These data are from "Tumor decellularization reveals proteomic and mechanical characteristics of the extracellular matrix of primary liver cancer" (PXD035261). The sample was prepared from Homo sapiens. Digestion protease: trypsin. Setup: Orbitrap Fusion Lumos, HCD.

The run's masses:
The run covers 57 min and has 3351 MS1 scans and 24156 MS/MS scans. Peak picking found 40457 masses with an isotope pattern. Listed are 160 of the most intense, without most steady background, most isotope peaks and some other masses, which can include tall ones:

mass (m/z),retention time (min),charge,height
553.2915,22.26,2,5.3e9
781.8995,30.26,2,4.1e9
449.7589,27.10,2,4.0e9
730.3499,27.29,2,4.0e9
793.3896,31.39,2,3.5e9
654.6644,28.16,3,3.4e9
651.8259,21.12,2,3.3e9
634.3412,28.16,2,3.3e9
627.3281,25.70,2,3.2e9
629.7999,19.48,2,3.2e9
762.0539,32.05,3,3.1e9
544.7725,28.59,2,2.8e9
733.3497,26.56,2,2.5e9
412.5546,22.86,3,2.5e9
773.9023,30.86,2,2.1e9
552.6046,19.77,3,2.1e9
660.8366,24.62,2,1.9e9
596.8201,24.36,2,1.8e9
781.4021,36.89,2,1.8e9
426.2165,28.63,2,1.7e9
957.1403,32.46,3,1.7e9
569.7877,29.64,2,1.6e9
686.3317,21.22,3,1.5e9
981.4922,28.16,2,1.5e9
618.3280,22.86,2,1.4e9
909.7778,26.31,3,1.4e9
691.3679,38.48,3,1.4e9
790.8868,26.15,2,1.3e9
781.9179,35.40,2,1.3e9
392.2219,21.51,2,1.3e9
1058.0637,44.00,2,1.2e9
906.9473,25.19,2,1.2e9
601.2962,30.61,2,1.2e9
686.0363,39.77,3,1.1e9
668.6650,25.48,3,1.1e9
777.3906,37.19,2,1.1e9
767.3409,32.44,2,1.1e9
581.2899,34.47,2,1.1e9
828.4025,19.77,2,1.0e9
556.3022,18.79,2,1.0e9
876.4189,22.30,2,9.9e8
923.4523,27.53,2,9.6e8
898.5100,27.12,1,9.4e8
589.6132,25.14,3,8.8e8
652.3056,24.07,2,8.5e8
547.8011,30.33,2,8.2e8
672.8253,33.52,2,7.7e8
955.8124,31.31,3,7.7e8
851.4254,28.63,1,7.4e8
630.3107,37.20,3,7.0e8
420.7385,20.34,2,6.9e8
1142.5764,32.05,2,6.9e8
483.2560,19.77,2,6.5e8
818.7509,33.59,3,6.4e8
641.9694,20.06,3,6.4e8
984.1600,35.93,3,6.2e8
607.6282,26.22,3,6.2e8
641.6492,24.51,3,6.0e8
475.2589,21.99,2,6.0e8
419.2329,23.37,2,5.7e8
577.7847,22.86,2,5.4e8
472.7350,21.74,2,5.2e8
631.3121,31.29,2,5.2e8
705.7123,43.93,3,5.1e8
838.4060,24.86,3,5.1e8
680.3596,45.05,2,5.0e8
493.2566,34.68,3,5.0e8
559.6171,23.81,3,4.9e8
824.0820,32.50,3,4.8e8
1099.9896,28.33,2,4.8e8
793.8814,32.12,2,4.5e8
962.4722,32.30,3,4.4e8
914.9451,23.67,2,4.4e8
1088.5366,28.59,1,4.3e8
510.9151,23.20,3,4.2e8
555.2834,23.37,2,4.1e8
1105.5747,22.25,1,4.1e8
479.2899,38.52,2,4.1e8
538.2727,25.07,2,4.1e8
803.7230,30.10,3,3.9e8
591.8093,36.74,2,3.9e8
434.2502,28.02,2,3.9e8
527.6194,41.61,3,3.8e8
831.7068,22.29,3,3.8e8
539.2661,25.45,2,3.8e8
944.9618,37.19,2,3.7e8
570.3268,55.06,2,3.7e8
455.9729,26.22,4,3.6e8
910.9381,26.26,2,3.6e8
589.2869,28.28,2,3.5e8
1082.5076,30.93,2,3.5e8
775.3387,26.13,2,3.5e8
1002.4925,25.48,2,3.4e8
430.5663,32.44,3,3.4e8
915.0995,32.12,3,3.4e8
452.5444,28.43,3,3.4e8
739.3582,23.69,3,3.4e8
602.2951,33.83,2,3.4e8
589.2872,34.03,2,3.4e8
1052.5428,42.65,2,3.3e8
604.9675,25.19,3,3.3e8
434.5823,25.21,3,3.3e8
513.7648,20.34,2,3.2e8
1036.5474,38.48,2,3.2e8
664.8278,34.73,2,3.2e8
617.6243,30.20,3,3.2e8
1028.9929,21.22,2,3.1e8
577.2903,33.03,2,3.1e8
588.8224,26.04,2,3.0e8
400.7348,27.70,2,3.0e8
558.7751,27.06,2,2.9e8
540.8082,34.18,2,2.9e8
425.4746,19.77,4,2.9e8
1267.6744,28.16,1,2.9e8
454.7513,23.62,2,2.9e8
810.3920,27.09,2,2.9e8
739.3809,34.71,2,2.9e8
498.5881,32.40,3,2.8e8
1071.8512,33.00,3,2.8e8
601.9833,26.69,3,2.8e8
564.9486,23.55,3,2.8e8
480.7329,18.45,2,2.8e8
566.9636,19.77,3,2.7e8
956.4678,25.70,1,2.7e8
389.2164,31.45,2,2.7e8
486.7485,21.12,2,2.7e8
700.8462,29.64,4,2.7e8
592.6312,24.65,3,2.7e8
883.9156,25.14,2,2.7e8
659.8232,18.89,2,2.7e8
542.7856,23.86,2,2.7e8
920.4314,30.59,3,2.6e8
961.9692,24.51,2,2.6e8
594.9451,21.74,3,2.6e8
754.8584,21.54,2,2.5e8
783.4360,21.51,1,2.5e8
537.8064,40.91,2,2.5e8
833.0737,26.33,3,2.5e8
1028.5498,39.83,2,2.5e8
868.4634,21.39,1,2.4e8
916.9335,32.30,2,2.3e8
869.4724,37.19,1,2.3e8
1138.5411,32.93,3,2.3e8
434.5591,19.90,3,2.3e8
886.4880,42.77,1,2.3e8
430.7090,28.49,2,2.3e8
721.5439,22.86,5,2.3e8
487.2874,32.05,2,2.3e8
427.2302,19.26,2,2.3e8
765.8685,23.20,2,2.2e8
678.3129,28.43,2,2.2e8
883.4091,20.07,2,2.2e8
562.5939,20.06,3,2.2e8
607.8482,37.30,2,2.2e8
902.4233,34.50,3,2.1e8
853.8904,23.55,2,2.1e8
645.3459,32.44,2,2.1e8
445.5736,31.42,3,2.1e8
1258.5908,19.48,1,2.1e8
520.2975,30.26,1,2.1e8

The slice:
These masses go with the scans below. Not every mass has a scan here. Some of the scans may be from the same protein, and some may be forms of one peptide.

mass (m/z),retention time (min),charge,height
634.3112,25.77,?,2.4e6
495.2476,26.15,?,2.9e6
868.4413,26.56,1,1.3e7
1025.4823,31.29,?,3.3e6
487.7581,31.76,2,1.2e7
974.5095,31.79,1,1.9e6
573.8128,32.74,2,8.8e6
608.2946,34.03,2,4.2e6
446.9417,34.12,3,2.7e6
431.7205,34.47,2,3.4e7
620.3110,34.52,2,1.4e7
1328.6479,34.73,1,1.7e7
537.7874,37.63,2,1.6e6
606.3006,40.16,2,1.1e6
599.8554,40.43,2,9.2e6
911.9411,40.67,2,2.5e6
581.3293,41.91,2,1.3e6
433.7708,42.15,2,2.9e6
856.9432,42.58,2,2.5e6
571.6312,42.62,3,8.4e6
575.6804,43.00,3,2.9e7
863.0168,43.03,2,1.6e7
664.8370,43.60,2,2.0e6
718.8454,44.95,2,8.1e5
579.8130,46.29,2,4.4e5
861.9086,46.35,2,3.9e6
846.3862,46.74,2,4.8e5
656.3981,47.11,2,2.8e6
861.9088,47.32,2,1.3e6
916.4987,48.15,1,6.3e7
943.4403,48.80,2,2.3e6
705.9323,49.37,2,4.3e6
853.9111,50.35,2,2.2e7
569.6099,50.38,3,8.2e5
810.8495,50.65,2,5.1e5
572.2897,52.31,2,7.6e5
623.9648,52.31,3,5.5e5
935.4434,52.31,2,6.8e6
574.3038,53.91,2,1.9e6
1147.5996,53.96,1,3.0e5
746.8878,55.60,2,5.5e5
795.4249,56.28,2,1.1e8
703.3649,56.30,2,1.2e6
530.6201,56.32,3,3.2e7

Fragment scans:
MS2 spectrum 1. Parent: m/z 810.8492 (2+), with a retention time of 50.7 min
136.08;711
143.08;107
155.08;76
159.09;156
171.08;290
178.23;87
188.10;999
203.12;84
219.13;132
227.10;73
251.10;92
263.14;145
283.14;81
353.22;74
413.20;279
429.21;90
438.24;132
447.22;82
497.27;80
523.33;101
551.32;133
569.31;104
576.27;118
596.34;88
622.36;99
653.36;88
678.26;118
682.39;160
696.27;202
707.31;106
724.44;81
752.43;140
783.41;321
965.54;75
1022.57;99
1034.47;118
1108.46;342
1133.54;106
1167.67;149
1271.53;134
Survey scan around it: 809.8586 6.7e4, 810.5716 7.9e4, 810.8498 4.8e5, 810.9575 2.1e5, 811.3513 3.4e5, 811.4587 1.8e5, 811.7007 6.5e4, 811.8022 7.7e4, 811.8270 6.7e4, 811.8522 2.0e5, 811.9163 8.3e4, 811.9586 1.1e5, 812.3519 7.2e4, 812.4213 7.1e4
Best match: TSAC(+57.02)FEPSLDYMVT - good, 85%
Ion assignments: [(219.13, "y2"), (696.27, "b6"), (1108.46, "b10"), (1271.53, "b11"), (171.08, "b2-H2O"), (678.26, "b6-H2O"), (413.20, "PSLD internal"), (576.27, "PSLDY internal"), (707.31, "PSLDYM internal"), (136.08, "imm Y")]

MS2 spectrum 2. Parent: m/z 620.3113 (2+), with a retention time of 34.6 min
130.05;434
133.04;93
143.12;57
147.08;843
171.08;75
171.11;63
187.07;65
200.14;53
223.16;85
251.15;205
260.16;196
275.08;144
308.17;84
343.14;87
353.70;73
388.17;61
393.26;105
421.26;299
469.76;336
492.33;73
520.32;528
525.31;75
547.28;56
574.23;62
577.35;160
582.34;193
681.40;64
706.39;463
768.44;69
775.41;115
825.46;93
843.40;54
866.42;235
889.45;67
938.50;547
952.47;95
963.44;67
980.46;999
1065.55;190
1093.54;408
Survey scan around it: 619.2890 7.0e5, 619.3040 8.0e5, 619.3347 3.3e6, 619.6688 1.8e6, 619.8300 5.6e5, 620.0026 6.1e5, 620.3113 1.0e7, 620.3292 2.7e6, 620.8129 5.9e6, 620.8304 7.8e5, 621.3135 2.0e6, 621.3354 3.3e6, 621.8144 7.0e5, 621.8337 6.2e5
Best match: HLGIVGEC(+57.02)NIQ - firm, 99%
Ion assignments: [(147.08, "y1"), (260.16, "y2"), (251.15, "b2"), (308.17, "b3"), (421.26, "b4"), (520.32, "b5"), (577.35, "b6"), (706.39, "b7"), (353.70, "b7²⁺"), (866.42, "b8"), (980.46, "b9"), (1093.54, "b10"), (547.28, "b10²⁺"), (130.05, "y1-NH3"), (963.44, "b9-NH3"), (223.16, "a2"), (393.26, "a4"), (492.33, "a5"), (952.47, "a9"), (1065.55, "a10"), (143.12, "LG-CO internal"), (171.11, "LG internal"), (187.07, "GE internal"), (275.08, "C(+57.02)N internal"), (388.17, "C(+57.02)NI internal"), (133.04, "imm C(cam)")]

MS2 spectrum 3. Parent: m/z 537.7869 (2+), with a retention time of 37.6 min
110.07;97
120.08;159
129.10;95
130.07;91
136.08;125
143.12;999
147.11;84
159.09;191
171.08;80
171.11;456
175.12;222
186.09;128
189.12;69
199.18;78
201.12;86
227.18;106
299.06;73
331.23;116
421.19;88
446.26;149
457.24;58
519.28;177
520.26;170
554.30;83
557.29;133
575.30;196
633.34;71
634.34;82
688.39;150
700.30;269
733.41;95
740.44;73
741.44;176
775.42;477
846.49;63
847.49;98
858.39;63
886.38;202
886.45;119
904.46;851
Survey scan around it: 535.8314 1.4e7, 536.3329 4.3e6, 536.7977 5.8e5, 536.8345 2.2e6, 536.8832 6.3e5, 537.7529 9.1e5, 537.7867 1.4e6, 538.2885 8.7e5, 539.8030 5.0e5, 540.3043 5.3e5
Best match: AVESIEDALK - firm, 99%
Ion assignments: [(147.11, "y1"), (331.23, "y3"), (446.26, "y4"), (575.30, "y5"), (688.39, "y6"), (775.42, "y7"), (904.46, "y8"), (171.11, "b2"), (129.10, "y1-H2O"), (557.29, "y5-H2O"), (886.45, "y8-H2O"), (143.12, "a2"), (201.12, "SI internal")]

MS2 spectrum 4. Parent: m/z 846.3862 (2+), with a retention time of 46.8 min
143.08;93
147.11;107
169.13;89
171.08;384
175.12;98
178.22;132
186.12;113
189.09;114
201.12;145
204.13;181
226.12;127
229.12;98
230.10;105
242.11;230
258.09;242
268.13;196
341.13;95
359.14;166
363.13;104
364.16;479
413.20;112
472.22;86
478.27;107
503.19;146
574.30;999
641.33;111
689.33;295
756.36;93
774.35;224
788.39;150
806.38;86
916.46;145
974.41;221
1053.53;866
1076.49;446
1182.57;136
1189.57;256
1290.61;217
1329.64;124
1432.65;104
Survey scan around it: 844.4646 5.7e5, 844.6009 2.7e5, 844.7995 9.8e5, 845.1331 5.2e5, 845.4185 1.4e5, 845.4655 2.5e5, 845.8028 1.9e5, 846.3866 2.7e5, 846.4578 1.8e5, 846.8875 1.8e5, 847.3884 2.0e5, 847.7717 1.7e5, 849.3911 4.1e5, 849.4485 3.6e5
Best match: TSACFEPSLDYMVTK - firm, 99%
Ion assignments: [(147.11, "y1"), (478.27, "y4"), (641.33, "y5"), (756.36, "y6"), (1053.53, "y9"), (1182.57, "y10"), (1329.64, "y11"), (1432.65, "y12"), (189.09, "b2"), (363.13, "b4"), (171.08, "b2-H2O"), (242.11, "b3-H2O"), (413.20, "PSLD internal")]

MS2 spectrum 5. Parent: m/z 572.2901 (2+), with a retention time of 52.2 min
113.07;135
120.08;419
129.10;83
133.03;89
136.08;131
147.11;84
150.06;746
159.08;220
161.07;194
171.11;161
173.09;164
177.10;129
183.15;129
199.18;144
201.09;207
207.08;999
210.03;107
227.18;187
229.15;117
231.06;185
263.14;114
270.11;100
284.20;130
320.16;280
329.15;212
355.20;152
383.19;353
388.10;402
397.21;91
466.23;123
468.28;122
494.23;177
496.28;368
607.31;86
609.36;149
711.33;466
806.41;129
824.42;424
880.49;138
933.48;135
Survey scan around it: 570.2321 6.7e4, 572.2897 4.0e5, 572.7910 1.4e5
Best match: AEQPDGLILGM - firm, 99%
Ion assignments: [(150.06, "y1"), (207.08, "y2"), (320.16, "y3"), (201.09, "b2"), (329.15, "b3"), (711.33, "b7"), (824.42, "b8"), (806.41, "b8-H2O"), (173.09, "a2"), (171.11, "GL internal"), (199.18, "LI-CO internal"), (227.18, "LI internal"), (270.11, "PDG internal"), (284.20, "GLI internal"), (383.19, "PDGL internal"), (496.28, "PDGLI internal"), (609.36, "PDGLIL internal")]

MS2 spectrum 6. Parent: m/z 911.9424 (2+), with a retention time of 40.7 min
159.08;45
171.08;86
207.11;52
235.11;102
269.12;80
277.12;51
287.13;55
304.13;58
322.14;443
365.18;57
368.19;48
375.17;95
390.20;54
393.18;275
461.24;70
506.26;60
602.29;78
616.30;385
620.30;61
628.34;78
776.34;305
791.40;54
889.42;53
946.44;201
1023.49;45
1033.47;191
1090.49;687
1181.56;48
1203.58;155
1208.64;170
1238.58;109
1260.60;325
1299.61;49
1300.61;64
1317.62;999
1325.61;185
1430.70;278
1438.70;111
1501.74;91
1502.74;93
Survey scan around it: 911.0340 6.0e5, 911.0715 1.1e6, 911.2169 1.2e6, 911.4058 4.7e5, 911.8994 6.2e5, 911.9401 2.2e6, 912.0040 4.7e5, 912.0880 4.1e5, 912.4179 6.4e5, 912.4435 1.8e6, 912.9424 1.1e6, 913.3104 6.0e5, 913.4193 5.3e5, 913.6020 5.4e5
Best match: SAYALGGLGSGIC(+57.02)PNRET - firm, 99%
Ion assignments: [(616.30, "y5"), (776.34, "y6"), (889.42, "y7"), (946.44, "y8"), (1033.47, "y9"), (1090.49, "y10"), (1203.58, "y11"), (602.29, "y11²⁺"), (1260.60, "y12"), (1317.62, "y13"), (1430.70, "y14"), (1501.74, "y15"), (159.08, "b2"), (322.14, "b3"), (393.18, "b4"), (506.26, "b5"), (620.30, "b7"), (1299.61, "y13-H2O"), (304.13, "b3-H2O"), (375.17, "b4-H2O"), (365.18, "a4"), (207.11, "AY-CO internal"), (235.11, "AY internal"), (1300.61, "y13-H2O M+1"), (1502.74, "y15 M+1")]

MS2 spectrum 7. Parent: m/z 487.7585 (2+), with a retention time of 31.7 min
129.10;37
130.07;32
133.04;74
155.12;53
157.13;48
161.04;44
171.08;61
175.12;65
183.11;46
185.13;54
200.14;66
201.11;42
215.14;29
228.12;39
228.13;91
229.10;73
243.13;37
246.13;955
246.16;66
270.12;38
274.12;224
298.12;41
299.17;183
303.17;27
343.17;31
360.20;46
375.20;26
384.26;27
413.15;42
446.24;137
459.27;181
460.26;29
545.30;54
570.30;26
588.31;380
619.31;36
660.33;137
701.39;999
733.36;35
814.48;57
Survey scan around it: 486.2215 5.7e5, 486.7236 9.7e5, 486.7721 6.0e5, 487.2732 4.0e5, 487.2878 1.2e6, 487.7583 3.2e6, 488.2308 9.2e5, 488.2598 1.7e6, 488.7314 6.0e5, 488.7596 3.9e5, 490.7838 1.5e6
Best match: C(+57.02)IIEVNAR - firm, 99%
Ion assignments: [(175.12, "y1"), (246.16, "y2"), (360.20, "y3"), (459.27, "y4"), (588.31, "y5"), (701.39, "y6"), (814.48, "y7"), (274.12, "b2"), (343.17, "y3-NH3"), (570.30, "y5-H2O"), (133.04, "a1"), (246.13, "a2"), (215.14, "IE-CO internal"), (243.13, "IE internal")]

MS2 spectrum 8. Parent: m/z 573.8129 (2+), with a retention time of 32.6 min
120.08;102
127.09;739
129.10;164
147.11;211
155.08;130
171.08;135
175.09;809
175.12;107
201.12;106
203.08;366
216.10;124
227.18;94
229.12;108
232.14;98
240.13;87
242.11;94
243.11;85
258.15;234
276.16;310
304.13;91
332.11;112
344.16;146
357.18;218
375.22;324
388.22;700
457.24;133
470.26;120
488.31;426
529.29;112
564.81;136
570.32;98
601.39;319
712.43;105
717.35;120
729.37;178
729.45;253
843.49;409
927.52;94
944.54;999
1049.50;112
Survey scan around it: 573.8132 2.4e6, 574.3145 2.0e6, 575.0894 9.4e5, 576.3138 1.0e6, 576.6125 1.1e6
Best match: AMTNQILVEK - firm, 99%
Ion assignments: [(147.11, "y1"), (276.16, "y2"), (375.22, "y3"), (488.31, "y4"), (601.39, "y5"), (729.45, "y6"), (843.49, "y7"), (944.54, "y8"), (203.08, "b2"), (304.13, "b3"), (129.10, "y1-H2O"), (258.15, "y2-H2O"), (712.43, "y6-NH3"), (927.52, "y8-NH3"), (529.29, "y9-H2O²⁺"), (175.09, "a2"), (564.81, "p-H2O²⁺"), (201.12, "VE-CO internal"), (216.10, "TN internal"), (227.18, "IL internal"), (229.12, "VE internal"), (243.11, "NQ internal"), (344.16, "TNQ internal"), (457.24, "TNQI internal")]

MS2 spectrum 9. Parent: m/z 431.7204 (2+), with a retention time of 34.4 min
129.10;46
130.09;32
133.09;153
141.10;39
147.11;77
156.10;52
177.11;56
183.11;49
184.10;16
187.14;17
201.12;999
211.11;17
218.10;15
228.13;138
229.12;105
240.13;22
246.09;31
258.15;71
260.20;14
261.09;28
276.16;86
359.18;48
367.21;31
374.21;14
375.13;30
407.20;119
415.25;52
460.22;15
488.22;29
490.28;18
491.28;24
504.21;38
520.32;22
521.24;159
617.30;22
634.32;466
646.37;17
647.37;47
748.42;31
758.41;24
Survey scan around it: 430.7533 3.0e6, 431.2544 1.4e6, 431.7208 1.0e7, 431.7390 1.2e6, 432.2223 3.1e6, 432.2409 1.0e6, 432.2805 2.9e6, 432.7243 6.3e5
Best match: DILNMEK - firm, 99%
Ion assignments: [(147.11, "y1"), (276.16, "y2"), (407.20, "y3"), (521.24, "y4"), (634.32, "y5"), (374.21, "y6²⁺"), (229.12, "b2"), (129.10, "y1-H2O"), (130.09, "y1-NH3"), (258.15, "y2-H2O"), (504.21, "y4-NH3"), (617.30, "y5-NH3"), (211.11, "b2-H2O"), (201.12, "a2"), (218.10, "NM-CO internal"), (228.13, "LN internal"), (246.09, "NM internal"), (261.09, "ME internal"), (359.18, "LNM internal"), (375.13, "NME internal"), (488.22, "LNME internal")]

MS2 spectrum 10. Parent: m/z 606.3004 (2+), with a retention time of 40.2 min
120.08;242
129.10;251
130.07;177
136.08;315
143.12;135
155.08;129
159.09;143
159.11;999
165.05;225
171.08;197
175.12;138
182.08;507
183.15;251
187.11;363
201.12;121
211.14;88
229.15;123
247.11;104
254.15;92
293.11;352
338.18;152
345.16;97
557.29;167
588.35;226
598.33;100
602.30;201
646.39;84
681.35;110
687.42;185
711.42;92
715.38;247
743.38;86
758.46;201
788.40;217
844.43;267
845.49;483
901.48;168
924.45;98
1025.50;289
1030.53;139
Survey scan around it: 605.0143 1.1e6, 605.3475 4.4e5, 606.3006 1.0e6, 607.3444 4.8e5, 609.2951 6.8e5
Best match: SVTGWKEIEY - firm, 99%
Ion assignments: [(182.08, "y1"), (681.35, "y5"), (924.45, "y7"), (1025.50, "y8"), (187.11, "b2"), (788.40, "b7"), (901.48, "b8"), (1030.53, "b9"), (293.11, "y2-H2O"), (159.11, "a2"), (201.12, "VT internal"), (345.16, "TGW internal"), (136.08, "imm Y"), (159.09, "imm W")]

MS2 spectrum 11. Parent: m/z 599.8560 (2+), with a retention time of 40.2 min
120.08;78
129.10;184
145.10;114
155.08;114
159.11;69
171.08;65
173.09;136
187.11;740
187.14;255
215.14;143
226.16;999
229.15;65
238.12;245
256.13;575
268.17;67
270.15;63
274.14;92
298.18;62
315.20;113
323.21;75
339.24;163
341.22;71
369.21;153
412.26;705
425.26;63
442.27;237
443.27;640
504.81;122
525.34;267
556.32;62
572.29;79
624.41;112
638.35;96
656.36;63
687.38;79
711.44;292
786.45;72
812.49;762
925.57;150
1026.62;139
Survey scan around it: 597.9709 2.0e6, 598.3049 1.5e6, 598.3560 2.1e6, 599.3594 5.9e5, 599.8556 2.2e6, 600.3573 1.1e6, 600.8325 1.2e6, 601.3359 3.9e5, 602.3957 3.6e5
Best match: ATTITSVLPKPA - firm, 99%
Ion assignments: [(187.11, "y2"), (315.20, "y3"), (412.26, "y4"), (525.34, "y5"), (624.41, "y6"), (711.44, "y7"), (812.49, "y8"), (925.57, "y9"), (1026.62, "y10"), (173.09, "b2"), (274.14, "b3"), (298.18, "y3-NH3"), (504.81, "y10-H2O²⁺"), (155.08, "b2-H2O"), (256.13, "b3-H2O"), (369.21, "b4-H2O"), (656.36, "b7-H2O"), (145.10, "a2"), (187.14, "TI-CO internal"), (215.14, "TI internal"), (226.16, "PK internal"), (323.21, "PKP internal"), (339.24, "LPK internal")]

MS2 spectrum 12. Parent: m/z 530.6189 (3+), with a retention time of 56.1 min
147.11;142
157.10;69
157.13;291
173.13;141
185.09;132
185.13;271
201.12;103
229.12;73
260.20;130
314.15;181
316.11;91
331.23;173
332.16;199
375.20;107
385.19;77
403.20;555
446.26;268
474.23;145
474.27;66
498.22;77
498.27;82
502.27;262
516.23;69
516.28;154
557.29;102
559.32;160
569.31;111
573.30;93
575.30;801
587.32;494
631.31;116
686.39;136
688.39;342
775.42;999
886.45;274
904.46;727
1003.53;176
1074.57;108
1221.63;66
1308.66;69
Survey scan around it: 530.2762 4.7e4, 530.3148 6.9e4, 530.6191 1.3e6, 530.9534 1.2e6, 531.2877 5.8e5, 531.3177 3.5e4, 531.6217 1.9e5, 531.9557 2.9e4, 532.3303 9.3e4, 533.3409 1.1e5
Compared with scan 3, this peptide measures about 515.28 Da heavier. The peaks in common include that scan's y1, y3, y4, y5, y6, y7 and y8. Shifted by that mass: scan 3's b2 to 686.39 (b7 here).
Best match: IAPSFAVESIEDALK - firm, 99%
Ion assignments: [(147.11, "y1"), (260.20, "y2"), (331.23, "y3"), (446.26, "y4"), (575.30, "y5"), (688.39, "y6"), (775.42, "y7"), (904.46, "y8"), (1003.53, "y9"), (502.27, "y9²⁺"), (1074.57, "y10"), (1221.63, "y11"), (1308.66, "y12"), (185.13, "b2"), (516.28, "b5"), (587.32, "b6"), (686.39, "b7"), (557.29, "y5-H2O"), (886.45, "y8-H2O"), (498.27, "b5-H2O"), (569.31, "b6-H2O"), (157.13, "a2"), (559.32, "a6"), (157.10, "PS-CO internal"), (173.13, "SI-CO internal"), (185.09, "PS internal"), (201.12, "SI internal"), (229.12, "VE internal"), (314.15, "PSF-H2O internal"), (316.11, "EDA internal"), (332.16, "PSF internal"), (403.20, "APSF internal"), (631.31, "PSFAVE internal")]

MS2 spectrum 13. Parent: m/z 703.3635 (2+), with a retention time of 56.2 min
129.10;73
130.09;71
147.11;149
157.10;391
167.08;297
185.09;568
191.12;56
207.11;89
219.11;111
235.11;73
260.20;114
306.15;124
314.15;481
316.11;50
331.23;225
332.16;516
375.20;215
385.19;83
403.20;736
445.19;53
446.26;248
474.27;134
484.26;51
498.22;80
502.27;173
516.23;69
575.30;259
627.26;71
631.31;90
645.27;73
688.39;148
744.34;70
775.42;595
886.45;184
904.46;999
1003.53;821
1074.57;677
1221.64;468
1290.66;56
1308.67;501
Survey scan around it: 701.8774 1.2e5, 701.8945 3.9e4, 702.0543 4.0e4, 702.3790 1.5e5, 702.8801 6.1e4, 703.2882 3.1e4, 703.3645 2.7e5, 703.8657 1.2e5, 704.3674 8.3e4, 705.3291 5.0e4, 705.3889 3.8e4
Relative to scan 12, this peptide measures about 184.12 Da lighter. The two peak together, so the shorter may have broken off the longer in the ion source. Recurring here: that scan's y5, y6, y7, y8, y9, y10, y11 and y12. Shifted by that mass: that scan's b5 to 332.16 (b3 here), b6 to 403.20 (b4 here), b7 to 502.27 (b5 here).
Best match: PSFAVESIEDALK - firm, 99%
Ion assignments: [(147.11, "y1"), (260.20, "y2"), (331.23, "y3"), (446.26, "y4"), (575.30, "y5"), (688.39, "y6"), (775.42, "y7"), (904.46, "y8"), (1003.53, "y9"), (1074.57, "y10"), (1221.64, "y11"), (1308.67, "y12"), (185.09, "b2"), (332.16, "b3"), (403.20, "b4"), (502.27, "b5"), (631.31, "b6"), (129.10, "y1-H2O"), (130.09, "y1-NH3"), (886.45, "y8-H2O"), (1290.66, "y12-H2O"), (167.08, "b2-H2O"), (314.15, "b3-H2O"), (385.19, "b4-H2O"), (484.26, "b5-H2O"), (157.10, "a2"), (375.20, "a4"), (474.27, "a5"), (191.12, "FA-CO internal"), (207.11, "SF-CO internal"), (219.11, "FA internal"), (235.11, "SF internal"), (306.15, "SFA internal"), (316.11, "EDA internal"), (445.19, "SIED internal")]

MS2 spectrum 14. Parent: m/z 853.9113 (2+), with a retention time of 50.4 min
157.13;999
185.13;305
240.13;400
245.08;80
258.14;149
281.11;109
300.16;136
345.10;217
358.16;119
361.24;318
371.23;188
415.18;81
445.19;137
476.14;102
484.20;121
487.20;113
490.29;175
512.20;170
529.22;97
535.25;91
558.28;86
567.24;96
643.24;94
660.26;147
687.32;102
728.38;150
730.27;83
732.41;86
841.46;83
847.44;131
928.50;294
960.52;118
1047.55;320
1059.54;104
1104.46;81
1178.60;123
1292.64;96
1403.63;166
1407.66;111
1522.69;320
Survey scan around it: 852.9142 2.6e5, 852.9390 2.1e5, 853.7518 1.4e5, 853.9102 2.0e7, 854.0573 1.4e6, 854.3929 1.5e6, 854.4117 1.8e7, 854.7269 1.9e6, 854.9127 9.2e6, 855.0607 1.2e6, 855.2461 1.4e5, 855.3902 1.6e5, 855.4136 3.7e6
Best match: AIDDNMSLDEIEKLT - firm, 99%
Ion assignments: [(361.24, "y3"), (490.29, "y4"), (732.41, "y6"), (847.44, "y7"), (960.52, "y8"), (1047.55, "y9"), (1178.60, "y10"), (1292.64, "y11"), (1407.66, "y12"), (1522.69, "y13"), (185.13, "b2"), (300.16, "b3"), (415.18, "b4"), (529.22, "b5"), (660.26, "b6"), (1104.46, "b10"), (512.20, "b5-NH3"), (643.24, "b6-NH3"), (730.27, "b7-NH3"), (157.13, "a2"), (240.13, "EK-H2O internal"), (245.08, "DE internal"), (258.14, "EK internal"), (345.10, "DDN internal"), (358.16, "LDE internal"), (371.23, "IEK internal"), (445.19, "SLDE internal"), (476.14, "DDNM internal"), (487.20, "DEIE internal")]

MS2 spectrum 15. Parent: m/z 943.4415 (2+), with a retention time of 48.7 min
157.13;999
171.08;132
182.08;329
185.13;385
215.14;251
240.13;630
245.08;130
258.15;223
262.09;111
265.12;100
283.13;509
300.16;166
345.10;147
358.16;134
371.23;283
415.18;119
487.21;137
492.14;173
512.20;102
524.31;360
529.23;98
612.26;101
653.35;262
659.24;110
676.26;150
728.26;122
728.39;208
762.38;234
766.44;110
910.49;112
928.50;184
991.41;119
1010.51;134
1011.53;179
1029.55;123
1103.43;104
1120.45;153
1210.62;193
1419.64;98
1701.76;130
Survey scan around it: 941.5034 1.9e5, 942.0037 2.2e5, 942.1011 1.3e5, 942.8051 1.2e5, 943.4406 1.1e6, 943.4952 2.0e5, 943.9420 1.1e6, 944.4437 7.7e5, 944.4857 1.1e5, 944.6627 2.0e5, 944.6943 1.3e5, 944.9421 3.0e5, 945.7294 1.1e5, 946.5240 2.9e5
Compared with scan 14, the neutral mass is about 179.06 Da heavier. Recurring here: scan 14's b2, b3, b4 and b5. Shifted by that mass: scan 14's y13 to 1701.76 (y14 here).
Best match: AIDDNM(+15.99)SLDEIEKLTY - firm, 99%
Ion assignments: [(182.08, "y1"), (283.13, "y2"), (524.31, "y4"), (653.35, "y5"), (766.44, "y6"), (1010.51, "y8"), (1210.62, "y10"), (1701.76, "y14"), (185.13, "b2"), (300.16, "b3"), (415.18, "b4"), (529.23, "b5"), (676.26, "b6"), (991.41, "b9"), (1120.45, "b10"), (265.12, "y2-H2O"), (512.20, "b5-NH3"), (612.26, "b6-CH4SO"), (659.24, "b6-NH3"), (1103.43, "b10-NH3"), (157.13, "a2"), (215.14, "LT internal"), (240.13, "EK-H2O internal"), (245.08, "DE internal"), (258.15, "EK internal"), (262.09, "NM(+15.99) internal"), (345.10, "DDN internal"), (358.16, "LDE internal"), (371.23, "IEK internal"), (487.21, "DEIE internal"), (492.14, "DDNM(+15.99) internal")]

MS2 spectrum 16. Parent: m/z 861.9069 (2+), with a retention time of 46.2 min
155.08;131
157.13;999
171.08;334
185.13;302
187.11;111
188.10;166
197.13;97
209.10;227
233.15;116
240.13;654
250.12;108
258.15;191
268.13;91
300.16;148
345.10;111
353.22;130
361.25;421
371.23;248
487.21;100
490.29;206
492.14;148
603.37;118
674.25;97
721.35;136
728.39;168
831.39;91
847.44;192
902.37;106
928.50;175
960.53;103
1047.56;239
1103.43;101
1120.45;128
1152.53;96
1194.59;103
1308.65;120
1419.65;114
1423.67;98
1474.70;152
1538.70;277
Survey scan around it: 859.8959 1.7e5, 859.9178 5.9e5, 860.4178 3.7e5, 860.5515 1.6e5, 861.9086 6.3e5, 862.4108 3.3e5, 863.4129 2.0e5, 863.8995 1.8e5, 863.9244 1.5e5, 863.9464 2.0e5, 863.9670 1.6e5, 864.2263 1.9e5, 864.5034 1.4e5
Compared with scan 14, the neutral mass is about 15.99 Da heavier. Recurring here: that scan's b2, b3, y3, y4, y7, y8 and y9. Moved by the same mass: scan 14's b10 to 1120.45, y10 to 1194.59, y11 to 1308.65, y12 to 1423.67, y13 to 1538.70.
Best match: AIDDNM(+15.99)SLDEIEKLT - firm, 99%
Ion assignments: [(233.15, "y2"), (361.25, "y3"), (490.29, "y4"), (603.37, "y5"), (847.44, "y7"), (960.53, "y8"), (1047.56, "y9"), (1194.59, "y10"), (1308.65, "y11"), (1423.67, "y12"), (1538.70, "y13"), (185.13, "b2"), (300.16, "b3"), (1120.45, "b10"), (1474.70, "y13-CH4SO"), (1103.43, "b10-NH3"), (157.13, "a2"), (240.13, "EK-H2O internal"), (258.15, "EK internal"), (345.10, "DDN internal"), (353.22, "IEK-H2O internal"), (371.23, "IEK internal"), (487.21, "DEIE internal"), (492.14, "DDNM(+15.99) internal")]

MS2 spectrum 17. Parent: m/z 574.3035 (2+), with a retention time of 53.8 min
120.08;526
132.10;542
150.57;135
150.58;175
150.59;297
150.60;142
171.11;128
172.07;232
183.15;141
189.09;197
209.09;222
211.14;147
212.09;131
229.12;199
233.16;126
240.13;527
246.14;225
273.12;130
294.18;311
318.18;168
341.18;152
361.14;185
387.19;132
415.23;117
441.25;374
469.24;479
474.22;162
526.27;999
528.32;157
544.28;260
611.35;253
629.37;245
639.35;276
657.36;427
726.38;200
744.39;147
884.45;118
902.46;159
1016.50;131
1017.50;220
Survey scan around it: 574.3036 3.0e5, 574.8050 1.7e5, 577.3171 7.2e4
Best match: EPLFGISTGNL - firm, 99%
Ion assignments: [(132.10, "y1"), (246.14, "y2"), (544.28, "b5"), (657.36, "b6"), (744.39, "b7"), (902.46, "b9"), (1016.50, "b10"), (229.12, "y2-NH3"), (387.19, "y4-NH3"), (474.22, "y5-NH3"), (209.09, "b2-H2O"), (469.24, "b4-H2O"), (526.27, "b5-H2O"), (639.35, "b6-H2O"), (726.38, "b7-H2O"), (884.45, "b9-H2O"), (629.37, "a6"), (171.11, "GI internal"), (172.07, "GN internal"), (183.15, "PL-CO internal"), (189.09, "ST internal"), (211.14, "PL internal"), (273.12, "TGN internal"), (318.18, "LFG internal"), (415.23, "PLFG internal"), (528.32, "PLFGI internal"), (120.08, "imm F")]

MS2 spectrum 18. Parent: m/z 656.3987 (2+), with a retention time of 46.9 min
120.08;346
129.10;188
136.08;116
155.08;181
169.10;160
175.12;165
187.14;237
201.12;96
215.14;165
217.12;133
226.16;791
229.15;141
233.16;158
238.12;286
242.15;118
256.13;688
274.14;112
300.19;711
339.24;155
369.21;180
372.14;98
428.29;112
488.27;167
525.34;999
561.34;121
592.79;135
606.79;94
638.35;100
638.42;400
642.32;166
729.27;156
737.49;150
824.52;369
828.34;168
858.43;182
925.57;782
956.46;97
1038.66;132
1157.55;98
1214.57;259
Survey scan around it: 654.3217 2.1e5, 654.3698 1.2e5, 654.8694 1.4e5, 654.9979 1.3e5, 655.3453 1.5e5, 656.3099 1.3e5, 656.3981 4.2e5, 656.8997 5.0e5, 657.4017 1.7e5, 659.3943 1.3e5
Compared with scan 11, the neutral mass is about 113.09 Da heavier. The peaks in common include scan 11's b3. Moved by the same mass: scan 11's y2 to 300.19 (y3 here), y3 to 428.29 (y4 here), y4 to 525.34 (y5 here), y5 to 638.42 (y6 here), y6 to 737.49 (y7 here).
Best match: ATTITSVLPKPAL - firm, 99%
Ion assignments: [(300.19, "y3"), (428.29, "y4"), (525.34, "y5"), (638.42, "y6"), (737.49, "y7"), (824.52, "y8"), (925.57, "y9"), (1038.66, "y10"), (274.14, "b3"), (488.27, "b5"), (561.34, "y11-H2O²⁺"), (155.08, "b2-H2O"), (256.13, "b3-H2O"), (369.21, "b4-H2O"), (169.10, "PA internal"), (187.14, "TI-CO internal"), (215.14, "TI internal"), (226.16, "PK internal"), (339.24, "LPK internal")]

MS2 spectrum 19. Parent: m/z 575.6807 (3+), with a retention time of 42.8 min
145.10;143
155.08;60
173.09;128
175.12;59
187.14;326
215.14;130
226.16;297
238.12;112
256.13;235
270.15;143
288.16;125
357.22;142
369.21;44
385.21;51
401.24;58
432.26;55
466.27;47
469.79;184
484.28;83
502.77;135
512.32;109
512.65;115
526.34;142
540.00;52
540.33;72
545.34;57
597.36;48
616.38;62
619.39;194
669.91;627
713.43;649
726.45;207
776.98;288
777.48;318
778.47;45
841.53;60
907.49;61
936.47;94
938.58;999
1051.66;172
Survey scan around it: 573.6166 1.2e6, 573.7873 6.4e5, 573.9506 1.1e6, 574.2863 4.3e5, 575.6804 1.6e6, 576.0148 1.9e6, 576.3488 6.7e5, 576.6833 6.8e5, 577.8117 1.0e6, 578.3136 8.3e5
Compared with scan 18, this peptide measures about 413.24 Da heavier. Shifted by that mass: scan 18's y3 to 713.43 (y7 here), y4 to 841.53 (y8 here), y5 to 938.58 (y9 here), y6 to 1051.66 (y10 here).
Best match: ATTITSVLPKPALVASR - firm, 99%
Ion assignments: [(175.12, "y1"), (432.26, "y4"), (545.34, "y5"), (616.38, "y6"), (713.43, "y7"), (357.22, "y7²⁺"), (841.53, "y8"), (938.58, "y9"), (469.79, "y9²⁺"), (1051.66, "y10"), (526.34, "y10²⁺"), (619.39, "y12²⁺"), (669.91, "y13²⁺"), (726.45, "y14²⁺"), (776.98, "y15²⁺"), (173.09, "b2"), (155.08, "b2-H2O"), (256.13, "b3-H2O"), (369.21, "b4-H2O"), (145.10, "a2"), (187.14, "TI-CO internal"), (215.14, "TI internal"), (226.16, "PK internal"), (270.15, "TSV-H2O internal"), (288.16, "TSV internal"), (401.24, "ITSV internal"), (777.48, "y15²⁺ M+1")]

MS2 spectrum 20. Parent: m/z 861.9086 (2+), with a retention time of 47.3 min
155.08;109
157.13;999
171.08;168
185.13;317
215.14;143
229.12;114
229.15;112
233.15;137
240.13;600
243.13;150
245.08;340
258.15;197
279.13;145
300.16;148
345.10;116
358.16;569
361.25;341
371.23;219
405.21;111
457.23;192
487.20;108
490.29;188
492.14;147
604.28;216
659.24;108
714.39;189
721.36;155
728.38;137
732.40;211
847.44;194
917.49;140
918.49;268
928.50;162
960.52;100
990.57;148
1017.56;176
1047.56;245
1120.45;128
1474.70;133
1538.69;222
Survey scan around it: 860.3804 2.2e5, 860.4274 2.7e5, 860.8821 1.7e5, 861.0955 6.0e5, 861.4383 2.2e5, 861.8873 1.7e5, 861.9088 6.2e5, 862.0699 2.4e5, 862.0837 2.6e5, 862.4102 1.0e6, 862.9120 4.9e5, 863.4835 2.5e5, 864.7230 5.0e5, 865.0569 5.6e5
The same precursor as scan 16. Shared peaks include scan 16's b10, y2, y3, y4, y7, y8, y9 and y13.
Best match: AIDDNM(+15.99)SLDEIEKLT - firm, 99%
Ion assignments: [(233.15, "y2"), (361.25, "y3"), (490.29, "y4"), (847.44, "y7"), (960.52, "y8"), (1047.56, "y9"), (1538.69, "y13"), (185.13, "b2"), (300.16, "b3"), (1120.45, "b10"), (215.14, "y2-H2O"), (1474.70, "y13-CH4SO"), (659.24, "b6-NH3"), (157.13, "a2"), (229.12, "ID internal"), (240.13, "EK-H2O internal"), (243.13, "EI internal"), (245.08, "DE internal"), (258.15, "EK internal"), (345.10, "DDN internal"), (358.16, "LDE internal"), (371.23, "IEK internal"), (487.20, "DEIE internal"), (492.14, "DDNM(+15.99) internal")]

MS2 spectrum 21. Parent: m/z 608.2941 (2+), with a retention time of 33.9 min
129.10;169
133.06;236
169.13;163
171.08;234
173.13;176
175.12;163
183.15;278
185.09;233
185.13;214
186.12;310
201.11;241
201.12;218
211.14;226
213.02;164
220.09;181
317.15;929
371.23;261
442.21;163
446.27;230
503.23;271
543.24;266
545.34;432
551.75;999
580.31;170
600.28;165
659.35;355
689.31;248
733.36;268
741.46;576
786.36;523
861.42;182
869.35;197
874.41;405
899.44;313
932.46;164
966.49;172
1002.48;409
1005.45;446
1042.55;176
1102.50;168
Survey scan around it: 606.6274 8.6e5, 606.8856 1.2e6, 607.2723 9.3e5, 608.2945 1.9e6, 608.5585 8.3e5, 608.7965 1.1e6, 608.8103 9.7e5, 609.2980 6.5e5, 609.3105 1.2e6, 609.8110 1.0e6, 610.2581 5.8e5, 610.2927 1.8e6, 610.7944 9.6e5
Best match: LPMNKEWPSN - firm, 99%
Ion assignments: [(133.06, "y1"), (220.09, "y2"), (317.15, "y3"), (503.23, "y4"), (874.41, "y7"), (1005.45, "y8"), (1102.50, "y9"), (551.75, "y9²⁺"), (211.14, "b2"), (899.44, "b7"), (543.24, "y9-NH3²⁺"), (183.15, "a2"), (185.09, "PS internal"), (600.28, "PMNKE internal"), (786.36, "PMNKEW internal")]

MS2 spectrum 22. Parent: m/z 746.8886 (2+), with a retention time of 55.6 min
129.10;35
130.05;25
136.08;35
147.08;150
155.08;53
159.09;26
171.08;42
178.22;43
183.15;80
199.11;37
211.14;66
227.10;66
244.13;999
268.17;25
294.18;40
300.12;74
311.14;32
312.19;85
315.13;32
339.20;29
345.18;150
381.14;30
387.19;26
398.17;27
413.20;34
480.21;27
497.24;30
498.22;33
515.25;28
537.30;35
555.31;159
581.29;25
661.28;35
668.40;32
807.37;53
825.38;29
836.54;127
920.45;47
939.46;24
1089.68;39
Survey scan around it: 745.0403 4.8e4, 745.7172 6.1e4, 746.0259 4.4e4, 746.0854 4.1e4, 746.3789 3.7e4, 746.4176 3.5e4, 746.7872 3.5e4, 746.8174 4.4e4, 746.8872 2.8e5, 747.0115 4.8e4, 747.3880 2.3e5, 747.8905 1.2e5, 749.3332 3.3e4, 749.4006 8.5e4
Best match: QADTVYFLPITPQ - firm, 99%
Ion assignments: [(147.08, "y1"), (244.13, "y2"), (345.18, "y3"), (555.31, "y5"), (668.40, "y6"), (315.13, "b3"), (515.25, "b5"), (825.38, "b7"), (130.05, "y1-NH3"), (227.10, "y2-NH3"), (537.30, "y5-H2O"), (398.17, "b4-H2O"), (497.24, "b5-H2O"), (498.22, "b5-NH3"), (661.28, "b6-NH3"), (807.37, "b7-H2O"), (920.45, "b8-H2O"), (183.15, "LP-CO internal"), (199.11, "TP internal"), (211.14, "LP internal"), (294.18, "PIT-H2O internal"), (311.14, "YF internal"), (312.19, "PIT internal"), (387.19, "ADTV internal"), (136.08, "imm Y")]

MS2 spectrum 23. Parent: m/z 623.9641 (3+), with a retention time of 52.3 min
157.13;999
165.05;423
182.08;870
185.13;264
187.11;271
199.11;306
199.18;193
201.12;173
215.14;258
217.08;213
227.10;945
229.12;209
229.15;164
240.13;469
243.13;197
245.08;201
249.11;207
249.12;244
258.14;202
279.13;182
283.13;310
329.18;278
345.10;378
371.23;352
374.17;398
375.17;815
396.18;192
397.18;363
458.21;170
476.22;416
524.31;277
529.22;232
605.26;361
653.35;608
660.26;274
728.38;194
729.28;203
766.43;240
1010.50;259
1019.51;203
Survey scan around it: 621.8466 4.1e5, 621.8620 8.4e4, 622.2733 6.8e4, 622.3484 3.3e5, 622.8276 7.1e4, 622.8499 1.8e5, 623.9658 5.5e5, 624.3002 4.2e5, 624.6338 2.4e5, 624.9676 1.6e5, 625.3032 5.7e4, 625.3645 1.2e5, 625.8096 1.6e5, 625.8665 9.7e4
Compared with scan 15, this peptide measures about 16.00 Da lighter. Recurring here: that scan's b2, b5, y1, y2, y4, y5, y6 and y8. Moved by the same mass: that scan's b6 to 660.26.
Best match: AIDDNMSLDEIEKLTY - firm, 99%
Ion assignments: [(182.08, "y1"), (283.13, "y2"), (524.31, "y4"), (653.35, "y5"), (766.43, "y6"), (1010.50, "y8"), (185.13, "b2"), (529.22, "b5"), (660.26, "b6"), (729.28, "b7-H2O"), (157.13, "a2"), (345.10, "DDN internal"), (371.23, "IEK internal")]

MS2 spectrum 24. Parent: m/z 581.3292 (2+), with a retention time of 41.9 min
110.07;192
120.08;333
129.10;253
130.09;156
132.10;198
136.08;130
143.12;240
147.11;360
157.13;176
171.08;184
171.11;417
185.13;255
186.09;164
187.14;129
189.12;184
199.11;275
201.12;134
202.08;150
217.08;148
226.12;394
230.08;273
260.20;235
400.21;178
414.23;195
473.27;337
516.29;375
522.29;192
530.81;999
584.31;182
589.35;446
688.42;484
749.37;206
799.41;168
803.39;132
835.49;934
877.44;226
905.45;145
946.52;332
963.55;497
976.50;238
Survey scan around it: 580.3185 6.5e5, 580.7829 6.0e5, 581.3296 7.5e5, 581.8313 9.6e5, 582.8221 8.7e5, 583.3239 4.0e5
Best match: TPQFVTEVIK - firm, 99%
Ion assignments: [(147.11, "y1"), (260.20, "y2"), (589.35, "y5"), (688.42, "y6"), (835.49, "y7"), (963.55, "y8"), (530.81, "y9²⁺"), (199.11, "b2"), (803.39, "b7"), (129.10, "y1-H2O"), (130.09, "y1-NH3"), (946.52, "y8-NH3"), (473.27, "y8-H2O²⁺"), (522.29, "y9-NH3²⁺"), (171.11, "a2"), (201.12, "VT internal"), (226.12, "PQ internal"), (120.08, "imm F")]

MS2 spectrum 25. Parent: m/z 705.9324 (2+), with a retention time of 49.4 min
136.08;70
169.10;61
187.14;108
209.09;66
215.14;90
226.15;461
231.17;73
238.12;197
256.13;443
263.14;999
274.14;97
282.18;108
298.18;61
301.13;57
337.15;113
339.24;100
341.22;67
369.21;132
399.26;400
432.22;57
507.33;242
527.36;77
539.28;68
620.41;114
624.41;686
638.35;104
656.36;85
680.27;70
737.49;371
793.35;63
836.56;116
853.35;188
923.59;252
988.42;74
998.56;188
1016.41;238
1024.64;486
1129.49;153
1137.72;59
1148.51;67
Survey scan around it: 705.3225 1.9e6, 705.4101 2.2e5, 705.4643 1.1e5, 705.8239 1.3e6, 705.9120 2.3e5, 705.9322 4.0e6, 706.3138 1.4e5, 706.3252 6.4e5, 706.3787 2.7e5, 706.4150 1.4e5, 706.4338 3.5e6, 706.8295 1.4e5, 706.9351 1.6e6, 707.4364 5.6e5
Relative to scan 18, the neutral mass is about 99.07 Da heavier. Shared peaks include scan 18's b3. Shifted by that mass: that scan's y3 to 399.26 (y4 here), y4 to 527.36 (y5 here), y5 to 624.41 (y6 here), y6 to 737.49 (y7 here), y7 to 836.56 (y8 here).
Best match: ATTITSVLPKPALV - firm, 99%
Ion assignments: [(231.17, "y2"), (399.26, "y4"), (527.36, "y5"), (624.41, "y6"), (737.49, "y7"), (836.56, "y8"), (923.59, "y9"), (1024.64, "y10"), (1137.72, "y11"), (274.14, "b3"), (256.13, "b3-H2O"), (369.21, "b4-H2O"), (656.36, "b7-H2O"), (169.10, "PA internal"), (187.14, "TI-CO internal"), (215.14, "TI internal"), (226.15, "PK internal"), (282.18, "PAL internal"), (339.24, "LPK internal"), (507.33, "PKPAL internal")]

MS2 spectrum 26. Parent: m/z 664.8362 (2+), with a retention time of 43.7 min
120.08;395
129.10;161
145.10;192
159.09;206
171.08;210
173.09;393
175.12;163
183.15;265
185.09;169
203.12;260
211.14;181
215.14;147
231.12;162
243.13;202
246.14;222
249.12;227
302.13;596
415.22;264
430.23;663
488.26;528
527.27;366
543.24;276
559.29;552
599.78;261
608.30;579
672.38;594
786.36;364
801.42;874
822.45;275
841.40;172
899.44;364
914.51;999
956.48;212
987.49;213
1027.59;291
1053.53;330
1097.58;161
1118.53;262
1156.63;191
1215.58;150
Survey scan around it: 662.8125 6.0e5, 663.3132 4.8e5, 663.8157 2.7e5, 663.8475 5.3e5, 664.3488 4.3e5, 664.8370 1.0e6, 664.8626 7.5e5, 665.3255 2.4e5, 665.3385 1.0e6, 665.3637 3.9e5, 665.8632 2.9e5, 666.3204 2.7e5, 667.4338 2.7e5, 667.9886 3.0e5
Compared with scan 21, the neutral mass is about 113.08 Da heavier. Shared peaks include scan 21's b2 and b7. Shifted by that mass: that scan's y1 to 246.14 (y2 here), y3 to 430.23 (y4 here), y7 to 987.49 (y8 here), y8 to 1118.53 (y9 here), y9 to 1215.58 (y10 here).
Best match: LPMNKEWPSNL - firm, 99%
Ion assignments: [(246.14, "y2"), (430.23, "y4"), (987.49, "y8"), (1118.53, "y9"), (1215.58, "y10"), (608.30, "y10²⁺"), (211.14, "b2"), (899.44, "b7"), (599.78, "y10-NH3²⁺"), (183.15, "a2"), (786.36, "PMNKEW internal"), (159.09, "imm W")]

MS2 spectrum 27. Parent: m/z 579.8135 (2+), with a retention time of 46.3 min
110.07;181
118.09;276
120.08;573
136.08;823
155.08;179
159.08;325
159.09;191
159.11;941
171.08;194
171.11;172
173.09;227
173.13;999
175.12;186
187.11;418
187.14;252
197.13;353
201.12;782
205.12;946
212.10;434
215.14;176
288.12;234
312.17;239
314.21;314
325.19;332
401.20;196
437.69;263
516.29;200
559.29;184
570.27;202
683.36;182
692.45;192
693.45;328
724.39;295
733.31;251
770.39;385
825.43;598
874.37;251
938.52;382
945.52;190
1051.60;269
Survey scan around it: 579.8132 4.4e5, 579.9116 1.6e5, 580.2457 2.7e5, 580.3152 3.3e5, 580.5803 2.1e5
Best match: TVLMNPNIASV - firm, 99%
Ion assignments: [(118.09, "y1"), (205.12, "y2"), (201.12, "b2"), (314.21, "b3"), (559.29, "b5"), (770.39, "b7"), (187.11, "y2-H2O"), (173.13, "a2"), (325.19, "PNI internal")]

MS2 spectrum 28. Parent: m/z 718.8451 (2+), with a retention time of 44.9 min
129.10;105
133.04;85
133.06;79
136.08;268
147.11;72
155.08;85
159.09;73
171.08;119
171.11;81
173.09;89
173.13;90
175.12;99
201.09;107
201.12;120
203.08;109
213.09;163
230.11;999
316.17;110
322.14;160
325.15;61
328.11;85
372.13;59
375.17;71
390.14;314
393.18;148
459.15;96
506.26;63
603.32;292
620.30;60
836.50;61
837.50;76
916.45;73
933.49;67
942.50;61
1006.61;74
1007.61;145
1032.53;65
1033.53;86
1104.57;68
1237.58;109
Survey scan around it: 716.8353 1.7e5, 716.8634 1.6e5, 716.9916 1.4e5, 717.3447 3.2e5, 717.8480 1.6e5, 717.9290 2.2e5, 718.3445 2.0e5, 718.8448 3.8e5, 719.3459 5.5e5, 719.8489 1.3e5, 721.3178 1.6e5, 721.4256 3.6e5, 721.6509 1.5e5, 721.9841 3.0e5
Relative to scan 6, this peptide measures about 386.19 Da lighter. The peaks in common include that scan's b3, b4, b5 and b7. Moved by the same mass: that scan's y5 to 230.11 (y2 here), y6 to 390.14 (y3 here).
Best match: SAYALGGLGSGIC(+57.02)PN - firm, 99%
Ion assignments: [(133.06, "y1"), (230.11, "y2"), (390.14, "y3"), (322.14, "b3"), (393.18, "b4"), (506.26, "b5"), (620.30, "b7"), (213.09, "y2-NH3"), (372.13, "y3-H2O"), (375.17, "b4-H2O"), (916.45, "b11-H2O"), (171.11, "LG internal"), (133.04, "imm C(cam)"), (136.08, "imm Y")]

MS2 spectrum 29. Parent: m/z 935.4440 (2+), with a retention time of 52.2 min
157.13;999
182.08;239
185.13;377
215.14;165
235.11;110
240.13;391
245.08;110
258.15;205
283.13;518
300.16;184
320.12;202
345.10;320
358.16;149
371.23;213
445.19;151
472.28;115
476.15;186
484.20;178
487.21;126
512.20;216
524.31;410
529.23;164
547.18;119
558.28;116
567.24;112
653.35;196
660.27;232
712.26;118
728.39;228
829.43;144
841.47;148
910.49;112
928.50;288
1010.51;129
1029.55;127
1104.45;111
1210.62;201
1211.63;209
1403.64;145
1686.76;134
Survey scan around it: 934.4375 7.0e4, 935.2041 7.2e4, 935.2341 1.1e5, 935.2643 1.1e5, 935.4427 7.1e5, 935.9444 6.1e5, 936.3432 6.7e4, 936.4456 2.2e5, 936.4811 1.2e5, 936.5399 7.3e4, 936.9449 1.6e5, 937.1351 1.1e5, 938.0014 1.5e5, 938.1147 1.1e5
Same neutral mass as scan 23, in a different charge state and at about the same time. The peaks in common include scan 23's b2, b5, b6, y1, y2, y4, y5 and y8.
Best match: AIDDNMSLDEIEKLTY - firm, 99%
Ion assignments: [(182.08, "y1"), (283.13, "y2"), (524.31, "y4"), (653.35, "y5"), (1010.51, "y8"), (1210.62, "y10"), (185.13, "b2"), (300.16, "b3"), (529.23, "b5"), (660.27, "b6"), (1104.45, "b10"), (512.20, "b5-NH3"), (157.13, "a2"), (215.14, "LT internal"), (240.13, "EK-H2O internal"), (245.08, "DE internal"), (258.15, "EK internal"), (345.10, "DDN internal"), (358.16, "LDE internal"), (371.23, "IEK internal"), (445.19, "SLDE internal"), (472.28, "EKLT internal"), (476.15, "DDNM internal"), (487.21, "DEIE internal"), (1211.63, "y10 M+1")]

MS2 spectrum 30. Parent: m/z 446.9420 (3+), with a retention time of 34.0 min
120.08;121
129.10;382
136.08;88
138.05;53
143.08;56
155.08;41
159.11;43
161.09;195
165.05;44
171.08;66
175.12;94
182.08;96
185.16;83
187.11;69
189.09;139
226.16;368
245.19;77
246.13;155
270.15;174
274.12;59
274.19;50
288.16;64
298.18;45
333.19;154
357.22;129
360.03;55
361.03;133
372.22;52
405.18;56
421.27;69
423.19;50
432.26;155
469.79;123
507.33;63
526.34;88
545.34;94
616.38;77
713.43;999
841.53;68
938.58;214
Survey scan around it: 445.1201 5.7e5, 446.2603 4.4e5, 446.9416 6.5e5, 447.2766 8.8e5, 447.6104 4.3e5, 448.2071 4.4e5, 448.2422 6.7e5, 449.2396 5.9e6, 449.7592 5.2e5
Compared with scan 19, the neutral mass is about 386.22 Da lighter. The peaks in common include scan 19's y5, y6, y7, y7²⁺, y8, y9, y9²⁺ and y10²⁺.
Best match: TSVLPKPALVASR - firm, 99%
Ion assignments: [(175.12, "y1"), (333.19, "y3"), (432.26, "y4"), (545.34, "y5"), (616.38, "y6"), (713.43, "y7"), (357.22, "y7²⁺"), (841.53, "y8"), (421.27, "y8²⁺"), (938.58, "y9"), (469.79, "y9²⁺"), (526.34, "y10²⁺"), (189.09, "b2"), (288.16, "b3"), (171.08, "b2-H2O"), (270.15, "b3-H2O"), (161.09, "a2"), (159.11, "SV-CO internal"), (187.11, "SV internal"), (226.16, "PK internal"), (507.33, "PKPAL internal")]

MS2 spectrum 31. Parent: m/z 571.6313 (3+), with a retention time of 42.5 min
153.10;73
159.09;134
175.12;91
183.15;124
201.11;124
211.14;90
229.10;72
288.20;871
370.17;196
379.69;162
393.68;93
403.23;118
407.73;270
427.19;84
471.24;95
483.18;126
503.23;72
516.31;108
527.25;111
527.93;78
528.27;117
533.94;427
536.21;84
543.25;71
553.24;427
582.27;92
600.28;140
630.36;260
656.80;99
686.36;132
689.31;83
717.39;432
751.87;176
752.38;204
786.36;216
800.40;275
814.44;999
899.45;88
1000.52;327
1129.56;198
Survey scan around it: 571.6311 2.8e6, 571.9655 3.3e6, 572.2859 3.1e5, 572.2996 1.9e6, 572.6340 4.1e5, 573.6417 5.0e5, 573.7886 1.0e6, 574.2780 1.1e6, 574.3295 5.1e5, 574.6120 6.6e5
Against scan 26, this peptide measures about 384.21 Da heavier. Recurring here: scan 26's b2 and b7. Moved by the same mass, divided by the ion's charge: that scan's y2 to 630.36 (y5 here), y4 to 814.44 (y7 here), y10²⁺ to 800.40 (y13²⁺ here).
Best match: LPMNKEWPSNLDLR - firm, 99%
Ion assignments: [(175.12, "y1"), (288.20, "y2"), (403.23, "y3"), (516.31, "y4"), (630.36, "y5"), (717.39, "y6"), (814.44, "y7"), (407.73, "y7²⁺"), (1000.52, "y8"), (1129.56, "y9"), (686.36, "y11²⁺"), (751.87, "y12²⁺"), (800.40, "y13²⁺"), (533.94, "y13³⁺"), (211.14, "b2"), (899.45, "b7"), (183.15, "a2"), (201.11, "PM-CO internal"), (229.10, "PM internal"), (471.24, "PMNK internal"), (503.23, "MNKE internal"), (527.25, "PSNLD internal"), (600.28, "PMNKE internal"), (786.36, "PMNKEW internal"), (159.09, "imm W"), (752.38, "y12²⁺ M+1")]

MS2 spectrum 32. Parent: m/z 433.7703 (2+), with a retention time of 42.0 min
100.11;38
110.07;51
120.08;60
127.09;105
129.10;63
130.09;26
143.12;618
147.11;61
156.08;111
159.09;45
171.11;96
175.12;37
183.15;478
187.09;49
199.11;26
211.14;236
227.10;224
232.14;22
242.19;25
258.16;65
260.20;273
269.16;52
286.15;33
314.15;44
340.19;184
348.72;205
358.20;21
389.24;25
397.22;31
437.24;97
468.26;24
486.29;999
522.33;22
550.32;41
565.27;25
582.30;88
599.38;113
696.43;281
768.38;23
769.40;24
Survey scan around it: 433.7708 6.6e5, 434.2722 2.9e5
Best match: GIPLPEIK - firm, 99%
Ion assignments: [(147.11, "y1"), (260.20, "y2"), (389.24, "y3"), (486.29, "y4"), (599.38, "y5"), (696.43, "y6"), (348.72, "y6²⁺"), (171.11, "b2"), (129.10, "y1-H2O"), (130.09, "y1-NH3"), (242.19, "y2-H2O"), (143.12, "a2"), (183.15, "IP-CO internal"), (199.11, "PE-CO internal"), (211.14, "IP internal"), (227.10, "PE internal"), (340.19, "LPE internal"), (437.24, "PLPE internal"), (550.32, "PLPEI internal")]

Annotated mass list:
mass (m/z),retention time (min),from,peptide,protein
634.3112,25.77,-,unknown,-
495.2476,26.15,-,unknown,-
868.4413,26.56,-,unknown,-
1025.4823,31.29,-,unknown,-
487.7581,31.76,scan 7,C(+57.02)IIEVNAR,CPS1
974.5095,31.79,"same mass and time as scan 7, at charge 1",C(+57.02)IIEVNAR,CPS1
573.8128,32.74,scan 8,AMTNQILVEK,CPS1
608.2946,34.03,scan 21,LPMNKEWPSN,CPS1
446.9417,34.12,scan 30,TSVLPKPALVASR,CPS1
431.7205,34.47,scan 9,DILNMEK,CPS1
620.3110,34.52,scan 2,HLGIVGEC(+57.02)NIQ,CPS1
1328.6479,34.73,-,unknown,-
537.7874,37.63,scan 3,AVESIEDALK,CPS1
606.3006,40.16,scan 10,SVTGWKEIEY,CPS1
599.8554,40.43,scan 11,ATTITSVLPKPA,CPS1
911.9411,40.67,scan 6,SAYALGGLGSGIC(+57.02)PNRET,CPS1
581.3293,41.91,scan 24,TPQFVTEVIK,CPS1
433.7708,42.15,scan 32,GIPLPEIK,CPS1
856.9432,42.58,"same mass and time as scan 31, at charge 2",LPMNKEWPSNLDLR,CPS1
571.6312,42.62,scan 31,LPMNKEWPSNLDLR,CPS1
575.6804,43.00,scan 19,ATTITSVLPKPALVASR,CPS1
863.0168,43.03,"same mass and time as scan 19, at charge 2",ATTITSVLPKPALVASR,CPS1
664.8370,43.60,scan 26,LPMNKEWPSNL,CPS1
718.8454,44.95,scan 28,SAYALGGLGSGIC(+57.02)PN,CPS1
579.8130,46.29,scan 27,TVLMNPNIASV,CPS1
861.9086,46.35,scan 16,AIDDNM(+15.99)SLDEIEKLT,CPS1
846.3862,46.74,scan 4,TSACFEPSLDYMVTK,CPS1
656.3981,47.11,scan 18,ATTITSVLPKPAL,CPS1
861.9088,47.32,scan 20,AIDDNM(+15.99)SLDEIEKLT,CPS1
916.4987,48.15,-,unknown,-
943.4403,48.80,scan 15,AIDDNM(+15.99)SLDEIEKLTY,CPS1
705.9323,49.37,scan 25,ATTITSVLPKPALV,CPS1
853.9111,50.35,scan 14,AIDDNMSLDEIEKLT,CPS1
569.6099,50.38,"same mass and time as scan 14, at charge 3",AIDDNMSLDEIEKLT,CPS1
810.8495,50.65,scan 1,TSAC(+57.02)FEPSLDYMVT,CPS1
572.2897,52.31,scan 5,AEQPDGLILGM,CPS1
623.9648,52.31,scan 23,AIDDNMSLDEIEKLTY,CPS1
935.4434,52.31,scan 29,AIDDNMSLDEIEKLTY,CPS1
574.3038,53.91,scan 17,EPLFGISTGNL,CPS1
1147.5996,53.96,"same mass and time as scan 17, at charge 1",EPLFGISTGNL,CPS1
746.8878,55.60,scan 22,QADTVYFLPITPQ,CPS1
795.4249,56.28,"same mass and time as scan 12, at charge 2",IAPSFAVESIEDALK,CPS1
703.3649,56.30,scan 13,PSFAVESIEDALK,CPS1
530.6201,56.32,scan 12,IAPSFAVESIEDALK,CPS1

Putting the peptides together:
- Scans 1, 2, 3, 4, 5, 6, 7, 8, 9, 10, 11, 12, 13, 14, 15, 16, 17, 18, 19, 20, 21, 22, 23, 24, 25, 26, 27, 28, 29, 30, 31 and 32: 28 peptides of Carbamoyl-phosphate synthase [ammonia], mitochondrial (CPS1, P31327). These scans cover residues 288-298, 403-419, 459-469, 478-508, 561-575, 588-605, 615-634, 690-700, 711-718, 744-751, 758-772, 827-840, 857-872 and 883-889 of its 1500 residues.